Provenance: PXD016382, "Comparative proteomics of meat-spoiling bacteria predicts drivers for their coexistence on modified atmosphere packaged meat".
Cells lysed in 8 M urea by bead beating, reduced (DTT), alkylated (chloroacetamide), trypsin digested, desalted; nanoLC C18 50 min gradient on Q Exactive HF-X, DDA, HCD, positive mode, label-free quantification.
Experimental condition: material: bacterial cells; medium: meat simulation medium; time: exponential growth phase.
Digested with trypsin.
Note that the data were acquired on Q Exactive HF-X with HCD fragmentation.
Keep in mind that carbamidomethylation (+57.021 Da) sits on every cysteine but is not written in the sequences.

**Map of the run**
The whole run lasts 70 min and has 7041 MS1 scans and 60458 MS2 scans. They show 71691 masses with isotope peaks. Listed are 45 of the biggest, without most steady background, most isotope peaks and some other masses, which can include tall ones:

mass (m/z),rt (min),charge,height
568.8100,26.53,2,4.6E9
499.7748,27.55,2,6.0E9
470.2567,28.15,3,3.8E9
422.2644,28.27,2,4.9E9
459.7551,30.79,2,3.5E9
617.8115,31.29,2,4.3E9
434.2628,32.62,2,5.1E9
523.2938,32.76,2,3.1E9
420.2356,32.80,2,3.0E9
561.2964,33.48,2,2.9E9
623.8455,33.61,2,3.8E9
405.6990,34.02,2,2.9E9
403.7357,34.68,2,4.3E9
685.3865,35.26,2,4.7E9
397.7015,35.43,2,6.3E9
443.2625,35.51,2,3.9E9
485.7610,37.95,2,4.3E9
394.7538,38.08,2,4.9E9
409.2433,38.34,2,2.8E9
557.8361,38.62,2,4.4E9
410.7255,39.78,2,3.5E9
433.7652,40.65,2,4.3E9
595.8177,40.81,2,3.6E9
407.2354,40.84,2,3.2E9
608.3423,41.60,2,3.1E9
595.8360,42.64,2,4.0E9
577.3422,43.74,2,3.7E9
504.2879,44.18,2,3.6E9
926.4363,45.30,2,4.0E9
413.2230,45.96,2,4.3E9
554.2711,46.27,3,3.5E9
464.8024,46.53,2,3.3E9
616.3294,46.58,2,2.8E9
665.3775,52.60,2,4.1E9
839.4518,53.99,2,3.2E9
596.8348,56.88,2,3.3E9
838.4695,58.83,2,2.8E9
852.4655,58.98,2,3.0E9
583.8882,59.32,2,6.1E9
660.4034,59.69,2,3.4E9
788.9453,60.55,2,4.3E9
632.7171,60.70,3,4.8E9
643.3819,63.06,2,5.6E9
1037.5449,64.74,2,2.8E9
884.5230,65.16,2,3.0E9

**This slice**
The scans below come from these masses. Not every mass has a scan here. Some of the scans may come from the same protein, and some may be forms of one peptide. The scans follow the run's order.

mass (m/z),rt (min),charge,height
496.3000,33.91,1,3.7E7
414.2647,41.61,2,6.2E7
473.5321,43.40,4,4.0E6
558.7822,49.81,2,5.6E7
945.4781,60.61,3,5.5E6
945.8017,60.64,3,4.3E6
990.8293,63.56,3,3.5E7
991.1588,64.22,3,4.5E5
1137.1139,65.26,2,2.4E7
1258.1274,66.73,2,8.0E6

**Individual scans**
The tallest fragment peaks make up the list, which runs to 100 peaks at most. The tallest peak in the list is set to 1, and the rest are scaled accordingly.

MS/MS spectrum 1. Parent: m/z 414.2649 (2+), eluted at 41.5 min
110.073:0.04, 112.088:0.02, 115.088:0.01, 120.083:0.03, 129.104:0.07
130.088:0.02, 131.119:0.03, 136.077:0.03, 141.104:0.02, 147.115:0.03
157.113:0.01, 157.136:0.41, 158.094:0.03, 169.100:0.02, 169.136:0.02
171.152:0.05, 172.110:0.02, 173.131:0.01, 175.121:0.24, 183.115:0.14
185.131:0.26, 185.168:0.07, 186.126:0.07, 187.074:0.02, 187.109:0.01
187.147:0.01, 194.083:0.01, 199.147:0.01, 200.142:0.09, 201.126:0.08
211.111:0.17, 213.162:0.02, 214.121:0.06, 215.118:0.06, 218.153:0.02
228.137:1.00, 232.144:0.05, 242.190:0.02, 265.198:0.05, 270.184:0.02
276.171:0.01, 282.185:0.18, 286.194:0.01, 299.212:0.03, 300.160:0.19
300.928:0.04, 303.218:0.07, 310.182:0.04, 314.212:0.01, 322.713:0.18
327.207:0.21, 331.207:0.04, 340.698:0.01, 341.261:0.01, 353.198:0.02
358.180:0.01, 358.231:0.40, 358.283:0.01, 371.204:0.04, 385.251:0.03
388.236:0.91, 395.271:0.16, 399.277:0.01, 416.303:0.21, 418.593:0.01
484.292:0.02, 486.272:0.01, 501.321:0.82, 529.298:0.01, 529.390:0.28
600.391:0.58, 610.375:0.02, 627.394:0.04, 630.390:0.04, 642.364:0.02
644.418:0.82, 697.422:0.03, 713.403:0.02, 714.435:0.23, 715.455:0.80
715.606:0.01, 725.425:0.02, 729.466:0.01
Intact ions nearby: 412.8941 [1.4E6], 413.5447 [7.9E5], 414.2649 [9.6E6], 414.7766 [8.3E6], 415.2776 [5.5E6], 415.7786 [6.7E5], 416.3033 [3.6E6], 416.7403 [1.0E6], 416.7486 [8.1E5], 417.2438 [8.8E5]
Peak labels:
228.137  b2
388.236  y4
501.321  y5
600.391  y6
175.121  y1
714.435  y7
327.207  b3
211.111  b2-17
200.142  a2
186.126  int. NV-28
185.168  int. VI-28
214.121  int. NV
215.118  y2-17
232.144  y2
310.182  b3-17
299.212  a3
158.094  y1-17
213.162  int. VI
484.292  y5-17
112.088  imm(R-17)
270.184  int. VIG
Top candidate: LNVIGVGR
Confidence: near certain, 99%
Protein: Cell division protein FtsA (ftsA, A0A1D2LTL3)

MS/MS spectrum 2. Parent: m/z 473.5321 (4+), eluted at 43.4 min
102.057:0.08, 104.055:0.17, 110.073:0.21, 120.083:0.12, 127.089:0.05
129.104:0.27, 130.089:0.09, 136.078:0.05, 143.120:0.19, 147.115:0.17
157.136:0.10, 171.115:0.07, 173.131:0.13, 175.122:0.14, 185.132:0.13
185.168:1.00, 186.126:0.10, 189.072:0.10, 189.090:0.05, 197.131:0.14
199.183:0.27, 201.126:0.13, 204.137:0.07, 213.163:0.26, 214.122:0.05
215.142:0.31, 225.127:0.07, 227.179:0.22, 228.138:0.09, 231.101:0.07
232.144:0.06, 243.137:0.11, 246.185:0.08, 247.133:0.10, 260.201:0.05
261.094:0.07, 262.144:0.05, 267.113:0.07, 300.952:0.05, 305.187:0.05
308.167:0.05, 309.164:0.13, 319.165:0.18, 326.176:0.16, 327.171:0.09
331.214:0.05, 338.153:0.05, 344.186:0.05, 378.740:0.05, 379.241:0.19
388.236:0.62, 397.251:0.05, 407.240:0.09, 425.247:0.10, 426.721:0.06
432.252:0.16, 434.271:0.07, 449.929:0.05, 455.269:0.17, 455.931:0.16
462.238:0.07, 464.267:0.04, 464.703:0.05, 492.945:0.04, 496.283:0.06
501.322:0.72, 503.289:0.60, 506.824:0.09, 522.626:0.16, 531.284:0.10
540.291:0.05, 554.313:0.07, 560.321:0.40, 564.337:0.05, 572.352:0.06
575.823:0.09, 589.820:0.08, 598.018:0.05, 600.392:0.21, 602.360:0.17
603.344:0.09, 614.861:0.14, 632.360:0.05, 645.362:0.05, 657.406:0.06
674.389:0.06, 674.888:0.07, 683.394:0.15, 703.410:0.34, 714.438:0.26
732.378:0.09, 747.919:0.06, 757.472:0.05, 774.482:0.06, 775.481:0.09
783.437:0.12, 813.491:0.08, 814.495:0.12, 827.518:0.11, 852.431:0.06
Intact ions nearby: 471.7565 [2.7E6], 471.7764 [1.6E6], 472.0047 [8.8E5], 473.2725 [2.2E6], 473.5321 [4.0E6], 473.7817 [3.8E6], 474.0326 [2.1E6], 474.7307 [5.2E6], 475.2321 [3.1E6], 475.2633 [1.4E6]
Compared with scan 1, the neutral mass is about 1063.58 Da heavier. The peaks in common include scan 1's y1, y2, y4, y5, y6 and y7.
Peak labels:
185.168  a2
501.322  y5
388.236  y4
560.321  y16^3
213.163  b2
714.438  y7
110.073  imm(H)
600.392  y6
522.626  y15^3
455.931  y13^3
683.394  y13^2
614.861  y12^2
175.122  y1
783.437  y15^2
827.518  y8
506.824  y10^2
102.057  imm(E)
674.888  y13-18^2 M+1
232.144  y2
674.389  y13-18^2
747.919  y14^2
564.337  y11^2
331.214  y3
214.122  int. GVG
598.018  y17^3
338.153  int. AEH
464.267  b13^3
Top candidate: VIIAEHTDGKLNVIGVGR
Confidence: near certain, 99%
Protein: Cell division protein FtsA (ftsA, A0A1D2LTL3)

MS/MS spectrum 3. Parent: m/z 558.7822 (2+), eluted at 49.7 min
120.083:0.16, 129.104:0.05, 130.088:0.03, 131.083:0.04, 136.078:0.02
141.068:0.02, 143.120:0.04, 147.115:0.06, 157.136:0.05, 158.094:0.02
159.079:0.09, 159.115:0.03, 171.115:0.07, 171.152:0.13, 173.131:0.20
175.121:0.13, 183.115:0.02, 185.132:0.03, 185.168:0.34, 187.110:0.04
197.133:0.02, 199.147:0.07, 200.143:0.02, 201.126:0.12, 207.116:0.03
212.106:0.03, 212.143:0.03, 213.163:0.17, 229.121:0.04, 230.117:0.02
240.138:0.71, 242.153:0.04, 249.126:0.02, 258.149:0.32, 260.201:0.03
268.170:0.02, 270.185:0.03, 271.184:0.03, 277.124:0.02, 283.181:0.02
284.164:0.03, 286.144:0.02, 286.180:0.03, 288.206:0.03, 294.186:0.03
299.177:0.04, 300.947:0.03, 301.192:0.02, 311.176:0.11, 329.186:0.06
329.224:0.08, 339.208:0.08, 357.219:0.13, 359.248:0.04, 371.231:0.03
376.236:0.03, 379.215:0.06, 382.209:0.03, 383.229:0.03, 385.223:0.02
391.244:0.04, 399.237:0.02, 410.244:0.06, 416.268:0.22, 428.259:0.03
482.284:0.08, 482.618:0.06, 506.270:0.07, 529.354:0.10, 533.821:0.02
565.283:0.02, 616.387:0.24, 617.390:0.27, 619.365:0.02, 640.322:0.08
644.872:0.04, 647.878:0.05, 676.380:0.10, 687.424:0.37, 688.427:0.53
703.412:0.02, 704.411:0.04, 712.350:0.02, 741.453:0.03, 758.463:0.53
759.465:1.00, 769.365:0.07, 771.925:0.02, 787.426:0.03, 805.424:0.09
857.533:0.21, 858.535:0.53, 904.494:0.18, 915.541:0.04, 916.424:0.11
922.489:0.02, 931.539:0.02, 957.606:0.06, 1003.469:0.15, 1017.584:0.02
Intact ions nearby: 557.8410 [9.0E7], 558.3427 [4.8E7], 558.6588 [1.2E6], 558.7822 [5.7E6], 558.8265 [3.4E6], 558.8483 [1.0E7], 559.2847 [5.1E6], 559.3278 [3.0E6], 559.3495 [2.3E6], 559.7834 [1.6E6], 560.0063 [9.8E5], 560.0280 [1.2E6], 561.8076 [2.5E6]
Peak labels:
173.131  a2
120.083  imm(F)
1003.469  y8
201.126  b2
640.322  y5
769.365  y6
147.115  y1
129.104  y1-18
294.186  y2
130.088  y1-17
183.115  b2-18
Top candidate: ISFESCVFK
Confidence: very likely, 90%
Protein: Cell division protein FtsA (ftsA, A0A1D2LTL3)
Probable co-eluting peptide: ASVVAASLGALR (2+), giving b2 159.079, y1 175.121, b3 258.149, y2 288.206, b4 357.219, y3 359.248, y4 416.268, b5 428.259, y5 529.354, y6 616.387, y7 687.424, y8 758.463, y9 857.533

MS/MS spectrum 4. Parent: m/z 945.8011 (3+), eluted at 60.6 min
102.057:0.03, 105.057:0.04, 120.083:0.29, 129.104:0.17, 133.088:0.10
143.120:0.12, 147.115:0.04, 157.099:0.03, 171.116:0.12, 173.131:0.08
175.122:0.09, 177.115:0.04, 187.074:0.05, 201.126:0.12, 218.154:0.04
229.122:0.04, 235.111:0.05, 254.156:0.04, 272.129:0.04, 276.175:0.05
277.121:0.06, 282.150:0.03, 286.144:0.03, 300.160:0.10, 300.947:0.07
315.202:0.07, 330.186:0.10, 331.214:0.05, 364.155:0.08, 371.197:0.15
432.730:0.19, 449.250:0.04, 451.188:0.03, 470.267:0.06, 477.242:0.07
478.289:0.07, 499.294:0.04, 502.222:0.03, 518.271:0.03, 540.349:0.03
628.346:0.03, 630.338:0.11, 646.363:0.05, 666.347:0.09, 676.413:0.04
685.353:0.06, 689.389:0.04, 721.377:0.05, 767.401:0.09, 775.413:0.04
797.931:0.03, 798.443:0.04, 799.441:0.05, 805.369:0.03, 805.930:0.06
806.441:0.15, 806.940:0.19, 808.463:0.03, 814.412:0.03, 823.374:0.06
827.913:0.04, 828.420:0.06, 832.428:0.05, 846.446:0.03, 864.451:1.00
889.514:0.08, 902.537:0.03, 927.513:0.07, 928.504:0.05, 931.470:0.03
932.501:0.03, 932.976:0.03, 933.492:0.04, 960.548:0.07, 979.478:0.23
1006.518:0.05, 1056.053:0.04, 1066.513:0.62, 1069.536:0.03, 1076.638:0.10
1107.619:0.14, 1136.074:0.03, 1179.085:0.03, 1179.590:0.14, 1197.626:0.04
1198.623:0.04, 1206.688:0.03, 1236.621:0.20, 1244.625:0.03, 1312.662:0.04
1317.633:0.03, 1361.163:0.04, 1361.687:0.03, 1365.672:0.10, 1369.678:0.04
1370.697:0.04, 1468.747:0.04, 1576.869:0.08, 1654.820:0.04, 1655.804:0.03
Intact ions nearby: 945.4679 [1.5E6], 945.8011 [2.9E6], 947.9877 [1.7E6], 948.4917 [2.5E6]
Peak labels:
864.451  y8
1066.513  y10
120.083  imm(F)
979.478  y9
1236.621  y12
432.730  y8^2
129.104  int. GV-28
371.197  int. VDGV
1179.590  y11
201.126  b2
171.116  int. GI
143.120  int. GI-28
300.160  int. EGI
1365.672  y13
330.186  b3-18
666.347  y6
767.401  y7
175.122  y1
364.155  int. SFE
173.131  a2
478.289  y4
477.242  b4
828.420  b15^2 M+1
277.121  int. FE
823.374  b7
235.111  int. SF
276.175  int. FK
331.214  y3
187.074  int. EG
272.129  int. VDG
1198.623  b10 M+1
1197.626  b10
229.122  int. VE
1369.678  b12
1468.747  b13
827.913  b15^2
451.188  int. SFES
286.144  int. GVE
846.446  y8-18
282.150  int. EGI-18
157.099  int. GV
1179.085  y22^2
102.057  imm(E)
805.369  b7-18
Top candidate: ISFESCVFKVDGVEGISDPTGMFGVR selected as M+2
Confidence: near certain, 99%
Protein: Cell division protein FtsA (ftsA, A0A1D2LTL3)

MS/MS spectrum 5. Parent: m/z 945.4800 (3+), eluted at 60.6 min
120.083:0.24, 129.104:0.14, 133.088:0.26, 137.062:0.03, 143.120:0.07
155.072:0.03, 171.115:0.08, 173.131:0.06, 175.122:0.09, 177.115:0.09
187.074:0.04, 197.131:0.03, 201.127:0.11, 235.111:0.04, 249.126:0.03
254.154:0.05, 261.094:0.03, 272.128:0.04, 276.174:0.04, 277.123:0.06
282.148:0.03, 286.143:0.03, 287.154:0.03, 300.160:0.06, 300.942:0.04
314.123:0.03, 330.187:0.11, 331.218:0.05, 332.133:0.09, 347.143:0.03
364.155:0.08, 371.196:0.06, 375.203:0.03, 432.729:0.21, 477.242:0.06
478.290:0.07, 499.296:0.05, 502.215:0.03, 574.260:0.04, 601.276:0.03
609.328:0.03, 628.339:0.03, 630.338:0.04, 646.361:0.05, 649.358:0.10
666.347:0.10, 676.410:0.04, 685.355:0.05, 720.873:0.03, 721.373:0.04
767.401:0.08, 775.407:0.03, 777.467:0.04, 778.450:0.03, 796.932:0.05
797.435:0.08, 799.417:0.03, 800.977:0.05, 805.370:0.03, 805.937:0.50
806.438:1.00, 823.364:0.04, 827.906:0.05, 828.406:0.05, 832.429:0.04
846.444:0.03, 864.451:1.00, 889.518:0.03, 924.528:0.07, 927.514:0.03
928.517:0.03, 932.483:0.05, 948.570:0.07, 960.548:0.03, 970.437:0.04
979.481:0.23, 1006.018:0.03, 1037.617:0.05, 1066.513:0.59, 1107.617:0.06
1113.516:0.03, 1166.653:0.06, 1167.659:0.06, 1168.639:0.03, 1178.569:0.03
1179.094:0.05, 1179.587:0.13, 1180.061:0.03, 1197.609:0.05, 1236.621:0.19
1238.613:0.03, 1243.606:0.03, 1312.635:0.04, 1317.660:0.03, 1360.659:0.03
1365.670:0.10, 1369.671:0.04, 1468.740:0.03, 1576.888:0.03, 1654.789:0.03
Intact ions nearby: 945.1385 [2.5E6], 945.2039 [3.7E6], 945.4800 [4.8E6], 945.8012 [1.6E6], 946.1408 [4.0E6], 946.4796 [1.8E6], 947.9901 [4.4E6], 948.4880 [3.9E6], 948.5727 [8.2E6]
Peak labels:
864.451  y8
1066.513  y10
120.083  imm(F)
979.481  y9
432.729  y8^2
1236.621  y12
1179.587  y11
201.127  b2
330.187  b3-18
1365.670  y13
666.347  y6
175.122  y1
171.115  int. GI
767.401  y7
364.155  int. SFE
143.120  int. GI-28
478.290  y4
173.131  a2
371.196  int. VDGV
277.123  int. FE
300.160  int. EGI
477.242  b4
828.406  b15^2 M+1
1197.609  b10
827.906  b15^2
932.483  y18^2
1179.094  y22^2
331.218  y3
1312.635  b11
235.111  int. SF
1369.671  b12
272.128  int. VDG
187.074  int. EG
970.437  b8
276.174  int. FK
1006.018  y19^2
1468.740  b13
1243.606  y23^2
282.148  int. EGI-18
846.444  y8-18
1654.789  b15
805.370  b7-18
347.143  int. SCV
249.126  int. FE-28
1360.659  y25^2
609.328  y5
1178.569  b22^2
375.203  y7-18^2
286.143  int. GVE
Top candidate: ISFESCVFKVDGVEGISDPTGMFGVR selected as M+1
Confidence: very likely, 90%
Protein: Cell division protein FtsA (ftsA, A0A1D2LTL3)

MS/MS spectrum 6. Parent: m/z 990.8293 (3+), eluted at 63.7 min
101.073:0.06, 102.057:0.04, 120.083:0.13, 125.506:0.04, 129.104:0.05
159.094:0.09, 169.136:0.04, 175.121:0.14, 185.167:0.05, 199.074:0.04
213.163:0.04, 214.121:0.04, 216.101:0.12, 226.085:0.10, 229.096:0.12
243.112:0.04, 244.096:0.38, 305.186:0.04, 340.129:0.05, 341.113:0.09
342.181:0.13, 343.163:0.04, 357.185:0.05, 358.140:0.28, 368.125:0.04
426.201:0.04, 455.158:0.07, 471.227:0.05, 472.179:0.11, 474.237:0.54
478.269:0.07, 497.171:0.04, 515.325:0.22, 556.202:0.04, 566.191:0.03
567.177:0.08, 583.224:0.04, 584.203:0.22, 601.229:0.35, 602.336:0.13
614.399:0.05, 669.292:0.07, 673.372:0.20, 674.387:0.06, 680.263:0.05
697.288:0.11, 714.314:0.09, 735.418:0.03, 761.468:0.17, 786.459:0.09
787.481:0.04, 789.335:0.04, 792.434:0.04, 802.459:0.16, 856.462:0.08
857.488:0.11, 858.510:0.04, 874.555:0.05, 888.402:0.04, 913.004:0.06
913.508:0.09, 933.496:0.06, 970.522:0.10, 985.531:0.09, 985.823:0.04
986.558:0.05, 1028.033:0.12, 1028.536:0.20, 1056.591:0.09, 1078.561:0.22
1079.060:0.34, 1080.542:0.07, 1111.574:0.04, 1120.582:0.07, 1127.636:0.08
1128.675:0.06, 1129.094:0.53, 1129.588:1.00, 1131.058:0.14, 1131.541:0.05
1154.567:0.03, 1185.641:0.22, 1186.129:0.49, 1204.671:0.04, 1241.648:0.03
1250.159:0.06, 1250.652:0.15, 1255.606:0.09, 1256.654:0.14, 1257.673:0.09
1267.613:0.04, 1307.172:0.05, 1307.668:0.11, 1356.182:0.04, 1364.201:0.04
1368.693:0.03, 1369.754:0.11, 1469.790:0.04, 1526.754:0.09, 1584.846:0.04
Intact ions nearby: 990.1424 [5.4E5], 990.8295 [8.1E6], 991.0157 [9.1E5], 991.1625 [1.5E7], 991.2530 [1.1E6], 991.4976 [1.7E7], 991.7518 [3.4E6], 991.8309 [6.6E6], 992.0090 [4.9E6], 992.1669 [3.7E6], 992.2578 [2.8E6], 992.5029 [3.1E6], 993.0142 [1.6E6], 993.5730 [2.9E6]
Peak labels:
1129.588  y21^2 M+1
474.237  y4
1129.094  y21^2
244.096  b2
601.229  b5
1079.060  y20^2 M+1
358.140  b3
1078.561  y20^2
1185.641  y22^2
584.203  b5-17
1028.536  y19^2 M+1
673.372  y6
1250.652  y23^2 M+1
175.121  y1
602.336  y5
342.181  int. AAQA
1028.033  y19^2
216.101  a2
857.488  y8
1369.754  y13
697.288  b6-17
1307.668  y24^2 M+1
472.179  b4
970.522  y18^2
226.085  b2-18
341.113  b3-17
786.459  y7
913.508  y17^2 M+1
714.314  b6
1056.591  y10
1127.636  y11
856.462  y16^2
1120.582  y21-17^2
455.158  b4-17
1250.159  y23^2
101.073  imm(Q)
913.004  y17^2
471.227  int. NNEI
1307.172  y24^2
340.129  b3-18
343.163  int. QDV
792.434  y15^2
1364.201  y25^2
102.057  imm(E)
583.224  b5-18
1241.648  y23-17^2
Top candidate: NENNEITTDDIQDVIEAAQAIAKPSDR
Confidence: near certain, 99%
Protein: Cell division protein FtsA (ftsA, A0A1D2LTL3)
Probable co-eluting peptide: IDKPDANPDNVMQALTEHGLVPESWGGDTIFVPISAK (4+), giving y3 305.186, y5 515.325, y6 614.399, y7 761.468, y8 874.555, y12 1204.671

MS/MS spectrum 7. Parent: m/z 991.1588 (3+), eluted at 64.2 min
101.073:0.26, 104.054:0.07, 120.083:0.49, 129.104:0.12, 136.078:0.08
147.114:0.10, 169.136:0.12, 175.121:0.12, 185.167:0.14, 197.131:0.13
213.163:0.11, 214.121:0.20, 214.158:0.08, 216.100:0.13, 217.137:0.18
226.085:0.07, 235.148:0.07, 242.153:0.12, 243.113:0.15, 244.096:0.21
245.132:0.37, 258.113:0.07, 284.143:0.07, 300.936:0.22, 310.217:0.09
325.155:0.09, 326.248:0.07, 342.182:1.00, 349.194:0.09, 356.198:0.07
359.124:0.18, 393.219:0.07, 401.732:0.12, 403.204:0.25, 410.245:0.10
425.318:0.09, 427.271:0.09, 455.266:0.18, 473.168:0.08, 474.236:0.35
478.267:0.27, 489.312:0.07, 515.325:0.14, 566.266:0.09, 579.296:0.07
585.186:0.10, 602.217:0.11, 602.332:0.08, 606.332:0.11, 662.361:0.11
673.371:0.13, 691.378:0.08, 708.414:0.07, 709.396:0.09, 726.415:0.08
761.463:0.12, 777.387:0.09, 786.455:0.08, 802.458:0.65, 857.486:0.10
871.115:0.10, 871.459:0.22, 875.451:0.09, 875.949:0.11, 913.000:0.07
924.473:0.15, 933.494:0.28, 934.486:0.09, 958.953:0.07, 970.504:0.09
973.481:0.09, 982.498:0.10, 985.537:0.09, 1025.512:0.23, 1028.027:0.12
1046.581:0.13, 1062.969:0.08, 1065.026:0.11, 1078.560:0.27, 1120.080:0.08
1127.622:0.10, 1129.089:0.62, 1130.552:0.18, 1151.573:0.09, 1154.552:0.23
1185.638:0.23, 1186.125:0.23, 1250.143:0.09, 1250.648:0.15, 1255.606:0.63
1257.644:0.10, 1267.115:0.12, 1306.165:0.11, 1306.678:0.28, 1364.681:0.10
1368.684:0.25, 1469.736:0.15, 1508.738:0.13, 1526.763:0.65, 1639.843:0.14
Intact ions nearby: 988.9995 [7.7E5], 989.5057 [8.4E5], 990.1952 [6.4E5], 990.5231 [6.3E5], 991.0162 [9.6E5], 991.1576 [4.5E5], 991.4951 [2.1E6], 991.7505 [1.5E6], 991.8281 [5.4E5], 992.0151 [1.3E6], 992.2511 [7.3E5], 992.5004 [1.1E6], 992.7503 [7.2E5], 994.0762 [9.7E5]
Against scan 6, the neutral mass is about 0.99 Da heavier. Recurring here: that scan's y11, y17^2, y18^2, y19^2, y20^2, y21^2, y22^2 and y23^2. Shifted by that mass, divided by the ion's charge: that scan's b3 to 359.124, b4 to 473.168, b5 to 602.217, y25^2 to 1364.681.
Peak labels:
342.182  int. AAQA
1129.089  y21^2
474.236  y4
1078.560  y20^2
101.073  imm(Q)
1185.638  y22^2
244.096  b2
359.124  b3
1250.648  y23^2 M+1
216.100  a2
673.371  y6
1028.027  y19^2
175.121  y1
602.217  b5
857.486  y8
585.186  b5-17
1364.681  y25^2
1127.622  y11
985.537  y9
970.504  y18^2
1250.143  y23^2
473.168  b4
726.415  y14-17^2
1120.080  y21-18^2
786.455  y7
602.332  y5
226.085  b2-18
913.000  y17^2
Top candidate: NEN[Deamidated]NEITTDDIQDVIEAAQAIAKPSDR
Confidence: very likely, 95%
Protein: Cell division protein FtsA (ftsA, A0A1D2LTL3)

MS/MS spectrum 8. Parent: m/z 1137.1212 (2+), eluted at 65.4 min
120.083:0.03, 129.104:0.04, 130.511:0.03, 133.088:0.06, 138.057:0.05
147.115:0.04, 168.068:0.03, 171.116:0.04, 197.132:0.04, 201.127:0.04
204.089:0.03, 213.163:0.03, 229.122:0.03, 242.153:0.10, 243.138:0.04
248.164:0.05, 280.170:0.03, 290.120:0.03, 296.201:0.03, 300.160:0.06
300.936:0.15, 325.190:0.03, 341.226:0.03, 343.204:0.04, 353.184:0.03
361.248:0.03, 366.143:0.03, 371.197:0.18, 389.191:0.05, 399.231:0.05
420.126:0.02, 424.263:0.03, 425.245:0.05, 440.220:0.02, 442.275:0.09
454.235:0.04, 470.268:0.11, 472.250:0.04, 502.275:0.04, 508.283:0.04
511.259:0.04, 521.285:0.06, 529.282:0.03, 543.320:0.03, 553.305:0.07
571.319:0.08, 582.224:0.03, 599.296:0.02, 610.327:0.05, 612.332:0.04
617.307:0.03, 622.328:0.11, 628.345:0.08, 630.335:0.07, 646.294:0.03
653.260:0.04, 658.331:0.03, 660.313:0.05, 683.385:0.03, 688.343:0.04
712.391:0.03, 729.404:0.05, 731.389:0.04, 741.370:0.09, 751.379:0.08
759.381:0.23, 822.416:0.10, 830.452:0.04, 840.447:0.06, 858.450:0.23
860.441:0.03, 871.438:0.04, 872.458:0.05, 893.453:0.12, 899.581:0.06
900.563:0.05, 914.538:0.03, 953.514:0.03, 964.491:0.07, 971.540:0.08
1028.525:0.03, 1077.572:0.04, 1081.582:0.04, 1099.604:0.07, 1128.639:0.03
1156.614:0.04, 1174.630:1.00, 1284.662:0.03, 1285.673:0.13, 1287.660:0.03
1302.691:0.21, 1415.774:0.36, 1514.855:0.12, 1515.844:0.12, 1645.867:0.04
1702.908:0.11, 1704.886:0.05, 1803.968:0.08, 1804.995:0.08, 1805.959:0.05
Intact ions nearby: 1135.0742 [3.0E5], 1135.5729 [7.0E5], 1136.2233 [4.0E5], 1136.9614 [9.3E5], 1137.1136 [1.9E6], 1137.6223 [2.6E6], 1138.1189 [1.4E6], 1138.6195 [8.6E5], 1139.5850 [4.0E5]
Peak labels:
1174.630  y11
1415.774  y13
858.450  b9
759.381  b8
1302.691  y12
371.197  b4
1285.673  y12-17
893.453  y8
1514.855  y14
1702.908  y16
470.268  b5
622.328  y5
822.416  y7
242.153  b3
442.275  a5
741.370  b8-18
1803.968  y17
628.345  b7
971.540  b10
751.379  y6
571.319  b6
964.491  y9
553.305  b6-18
1099.604  b11
521.285  y4
840.447  b9-18
300.160  int. GLE
610.327  b7-18
389.191  int. VTGM
399.231  int. GLEV
248.164  y2
830.452  a9
343.204  a4
243.138  int. LE
201.127  int. VT
1156.614  y11-18
1081.582  b11-18
731.389  a8
147.115  y1
171.116  int. GL
129.104  y1-18
1077.572  y10
229.122  int. EV
543.320  a6
341.226  int. VLQ
353.184  b4-18
213.163  int. VL
424.263  int. PLAAA
290.120  int. TGM
361.248  y3
Top candidate: AGLEVTGMVLQPLAAAETCLTK
Confidence: very likely, 90%
Protein: Cell division protein FtsA (ftsA, A0A1D2LTL3)

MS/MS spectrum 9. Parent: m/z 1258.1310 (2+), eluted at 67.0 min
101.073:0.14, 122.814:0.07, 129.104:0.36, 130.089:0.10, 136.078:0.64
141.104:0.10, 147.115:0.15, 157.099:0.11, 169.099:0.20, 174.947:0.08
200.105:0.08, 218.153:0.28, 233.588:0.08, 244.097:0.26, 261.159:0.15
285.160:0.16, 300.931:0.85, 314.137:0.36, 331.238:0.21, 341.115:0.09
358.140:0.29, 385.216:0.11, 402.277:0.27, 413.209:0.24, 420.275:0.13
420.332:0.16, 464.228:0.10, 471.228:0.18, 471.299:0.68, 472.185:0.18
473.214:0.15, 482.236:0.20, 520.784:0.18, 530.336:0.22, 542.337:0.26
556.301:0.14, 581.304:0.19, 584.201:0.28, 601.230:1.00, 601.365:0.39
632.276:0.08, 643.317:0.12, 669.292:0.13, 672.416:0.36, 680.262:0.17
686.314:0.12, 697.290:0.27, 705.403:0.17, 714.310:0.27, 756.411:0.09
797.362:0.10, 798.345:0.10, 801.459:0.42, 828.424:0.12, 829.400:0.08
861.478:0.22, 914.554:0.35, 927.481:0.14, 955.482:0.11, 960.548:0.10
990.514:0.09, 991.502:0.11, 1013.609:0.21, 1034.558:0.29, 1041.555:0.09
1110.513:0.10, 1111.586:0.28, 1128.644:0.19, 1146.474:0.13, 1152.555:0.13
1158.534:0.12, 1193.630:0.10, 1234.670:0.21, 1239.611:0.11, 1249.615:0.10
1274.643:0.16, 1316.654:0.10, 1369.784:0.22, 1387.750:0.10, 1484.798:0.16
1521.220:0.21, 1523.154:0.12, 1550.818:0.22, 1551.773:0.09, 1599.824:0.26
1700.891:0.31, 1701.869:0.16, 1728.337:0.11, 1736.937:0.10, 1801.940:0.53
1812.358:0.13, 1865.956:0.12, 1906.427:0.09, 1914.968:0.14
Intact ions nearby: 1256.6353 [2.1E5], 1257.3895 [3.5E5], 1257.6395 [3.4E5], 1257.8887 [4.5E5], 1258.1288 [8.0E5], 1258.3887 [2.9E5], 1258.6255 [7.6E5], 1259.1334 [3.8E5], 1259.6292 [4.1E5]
Relative to scan 6, the neutral mass is about 455.22 Da lighter. The peaks in common include scan 6's b2, b3, b4, b5 and b6. Shifted by that mass: that scan's y5 to 147.115 (y1 here), y6 to 218.153 (y2 here), y7 to 331.238 (y3 here), y8 to 402.277 (y4 here), y10 to 601.365 (y6 here).
Peak labels:
601.230  b5
1801.940  y17
801.459  y8
601.365  y6
129.104  y1-18
672.416  y7
914.554  y9
1700.891  y16
358.140  b3
584.201  b5-17
218.153  y2
714.310  b6
697.290  b6-17
402.277  y4
1599.824  y15
244.097  b2
1369.784  y13
530.336  y5
1013.609  y10
331.238  y3
1128.644  y11
472.185  b4
471.228  int. NNEI
1484.798  y14
147.115  y1
556.301  y11-17^2
101.073  imm(Q)
1146.474  b10
686.314  a6
385.216  int. IEAA
797.362  b7-18
130.089  y1-17
1249.615  prec-17^2
798.345  b7-17
341.115  b3-17
200.105  int. AQ
Top candidate: NENNEITTDDIQDVIEAAQAIAK
Confidence: near certain, 99%
Protein: Cell division protein FtsA (ftsA, A0A1D2LTL3)

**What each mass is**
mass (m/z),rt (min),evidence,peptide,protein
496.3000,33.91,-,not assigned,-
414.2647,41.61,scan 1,LNVIGVGR,ftsA
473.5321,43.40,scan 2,VIIAEHTDGKLNVIGVGR,ftsA
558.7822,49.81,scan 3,ISFESCVFK,ftsA
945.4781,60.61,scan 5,ISFESCVFKVDGVEGISDPTGMFGVR selected as M+1,ftsA
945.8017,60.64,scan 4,ISFESCVFKVDGVEGISDPTGMFGVR selected as M+2,ftsA
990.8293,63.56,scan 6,NENNEITTDDIQDVIEAAQAIAKPSDR,ftsA
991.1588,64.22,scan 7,NEN[Deamidated]NEITTDDIQDVIEAAQAIAKPSDR,ftsA
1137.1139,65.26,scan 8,AGLEVTGMVLQPLAAAETCLTK,ftsA
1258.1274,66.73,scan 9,NENNEITTDDIQDVIEAAQAIAK,ftsA

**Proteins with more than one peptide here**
- Scans 1, 2, 3, 4, 5, 6, 7, 8 and 9: 7 peptides of Cell division protein FtsA (ftsA, A0A1D2LTL3). These scans cover residues 19-36, 97-123, 126-151 and 176-197 of its 419 residues.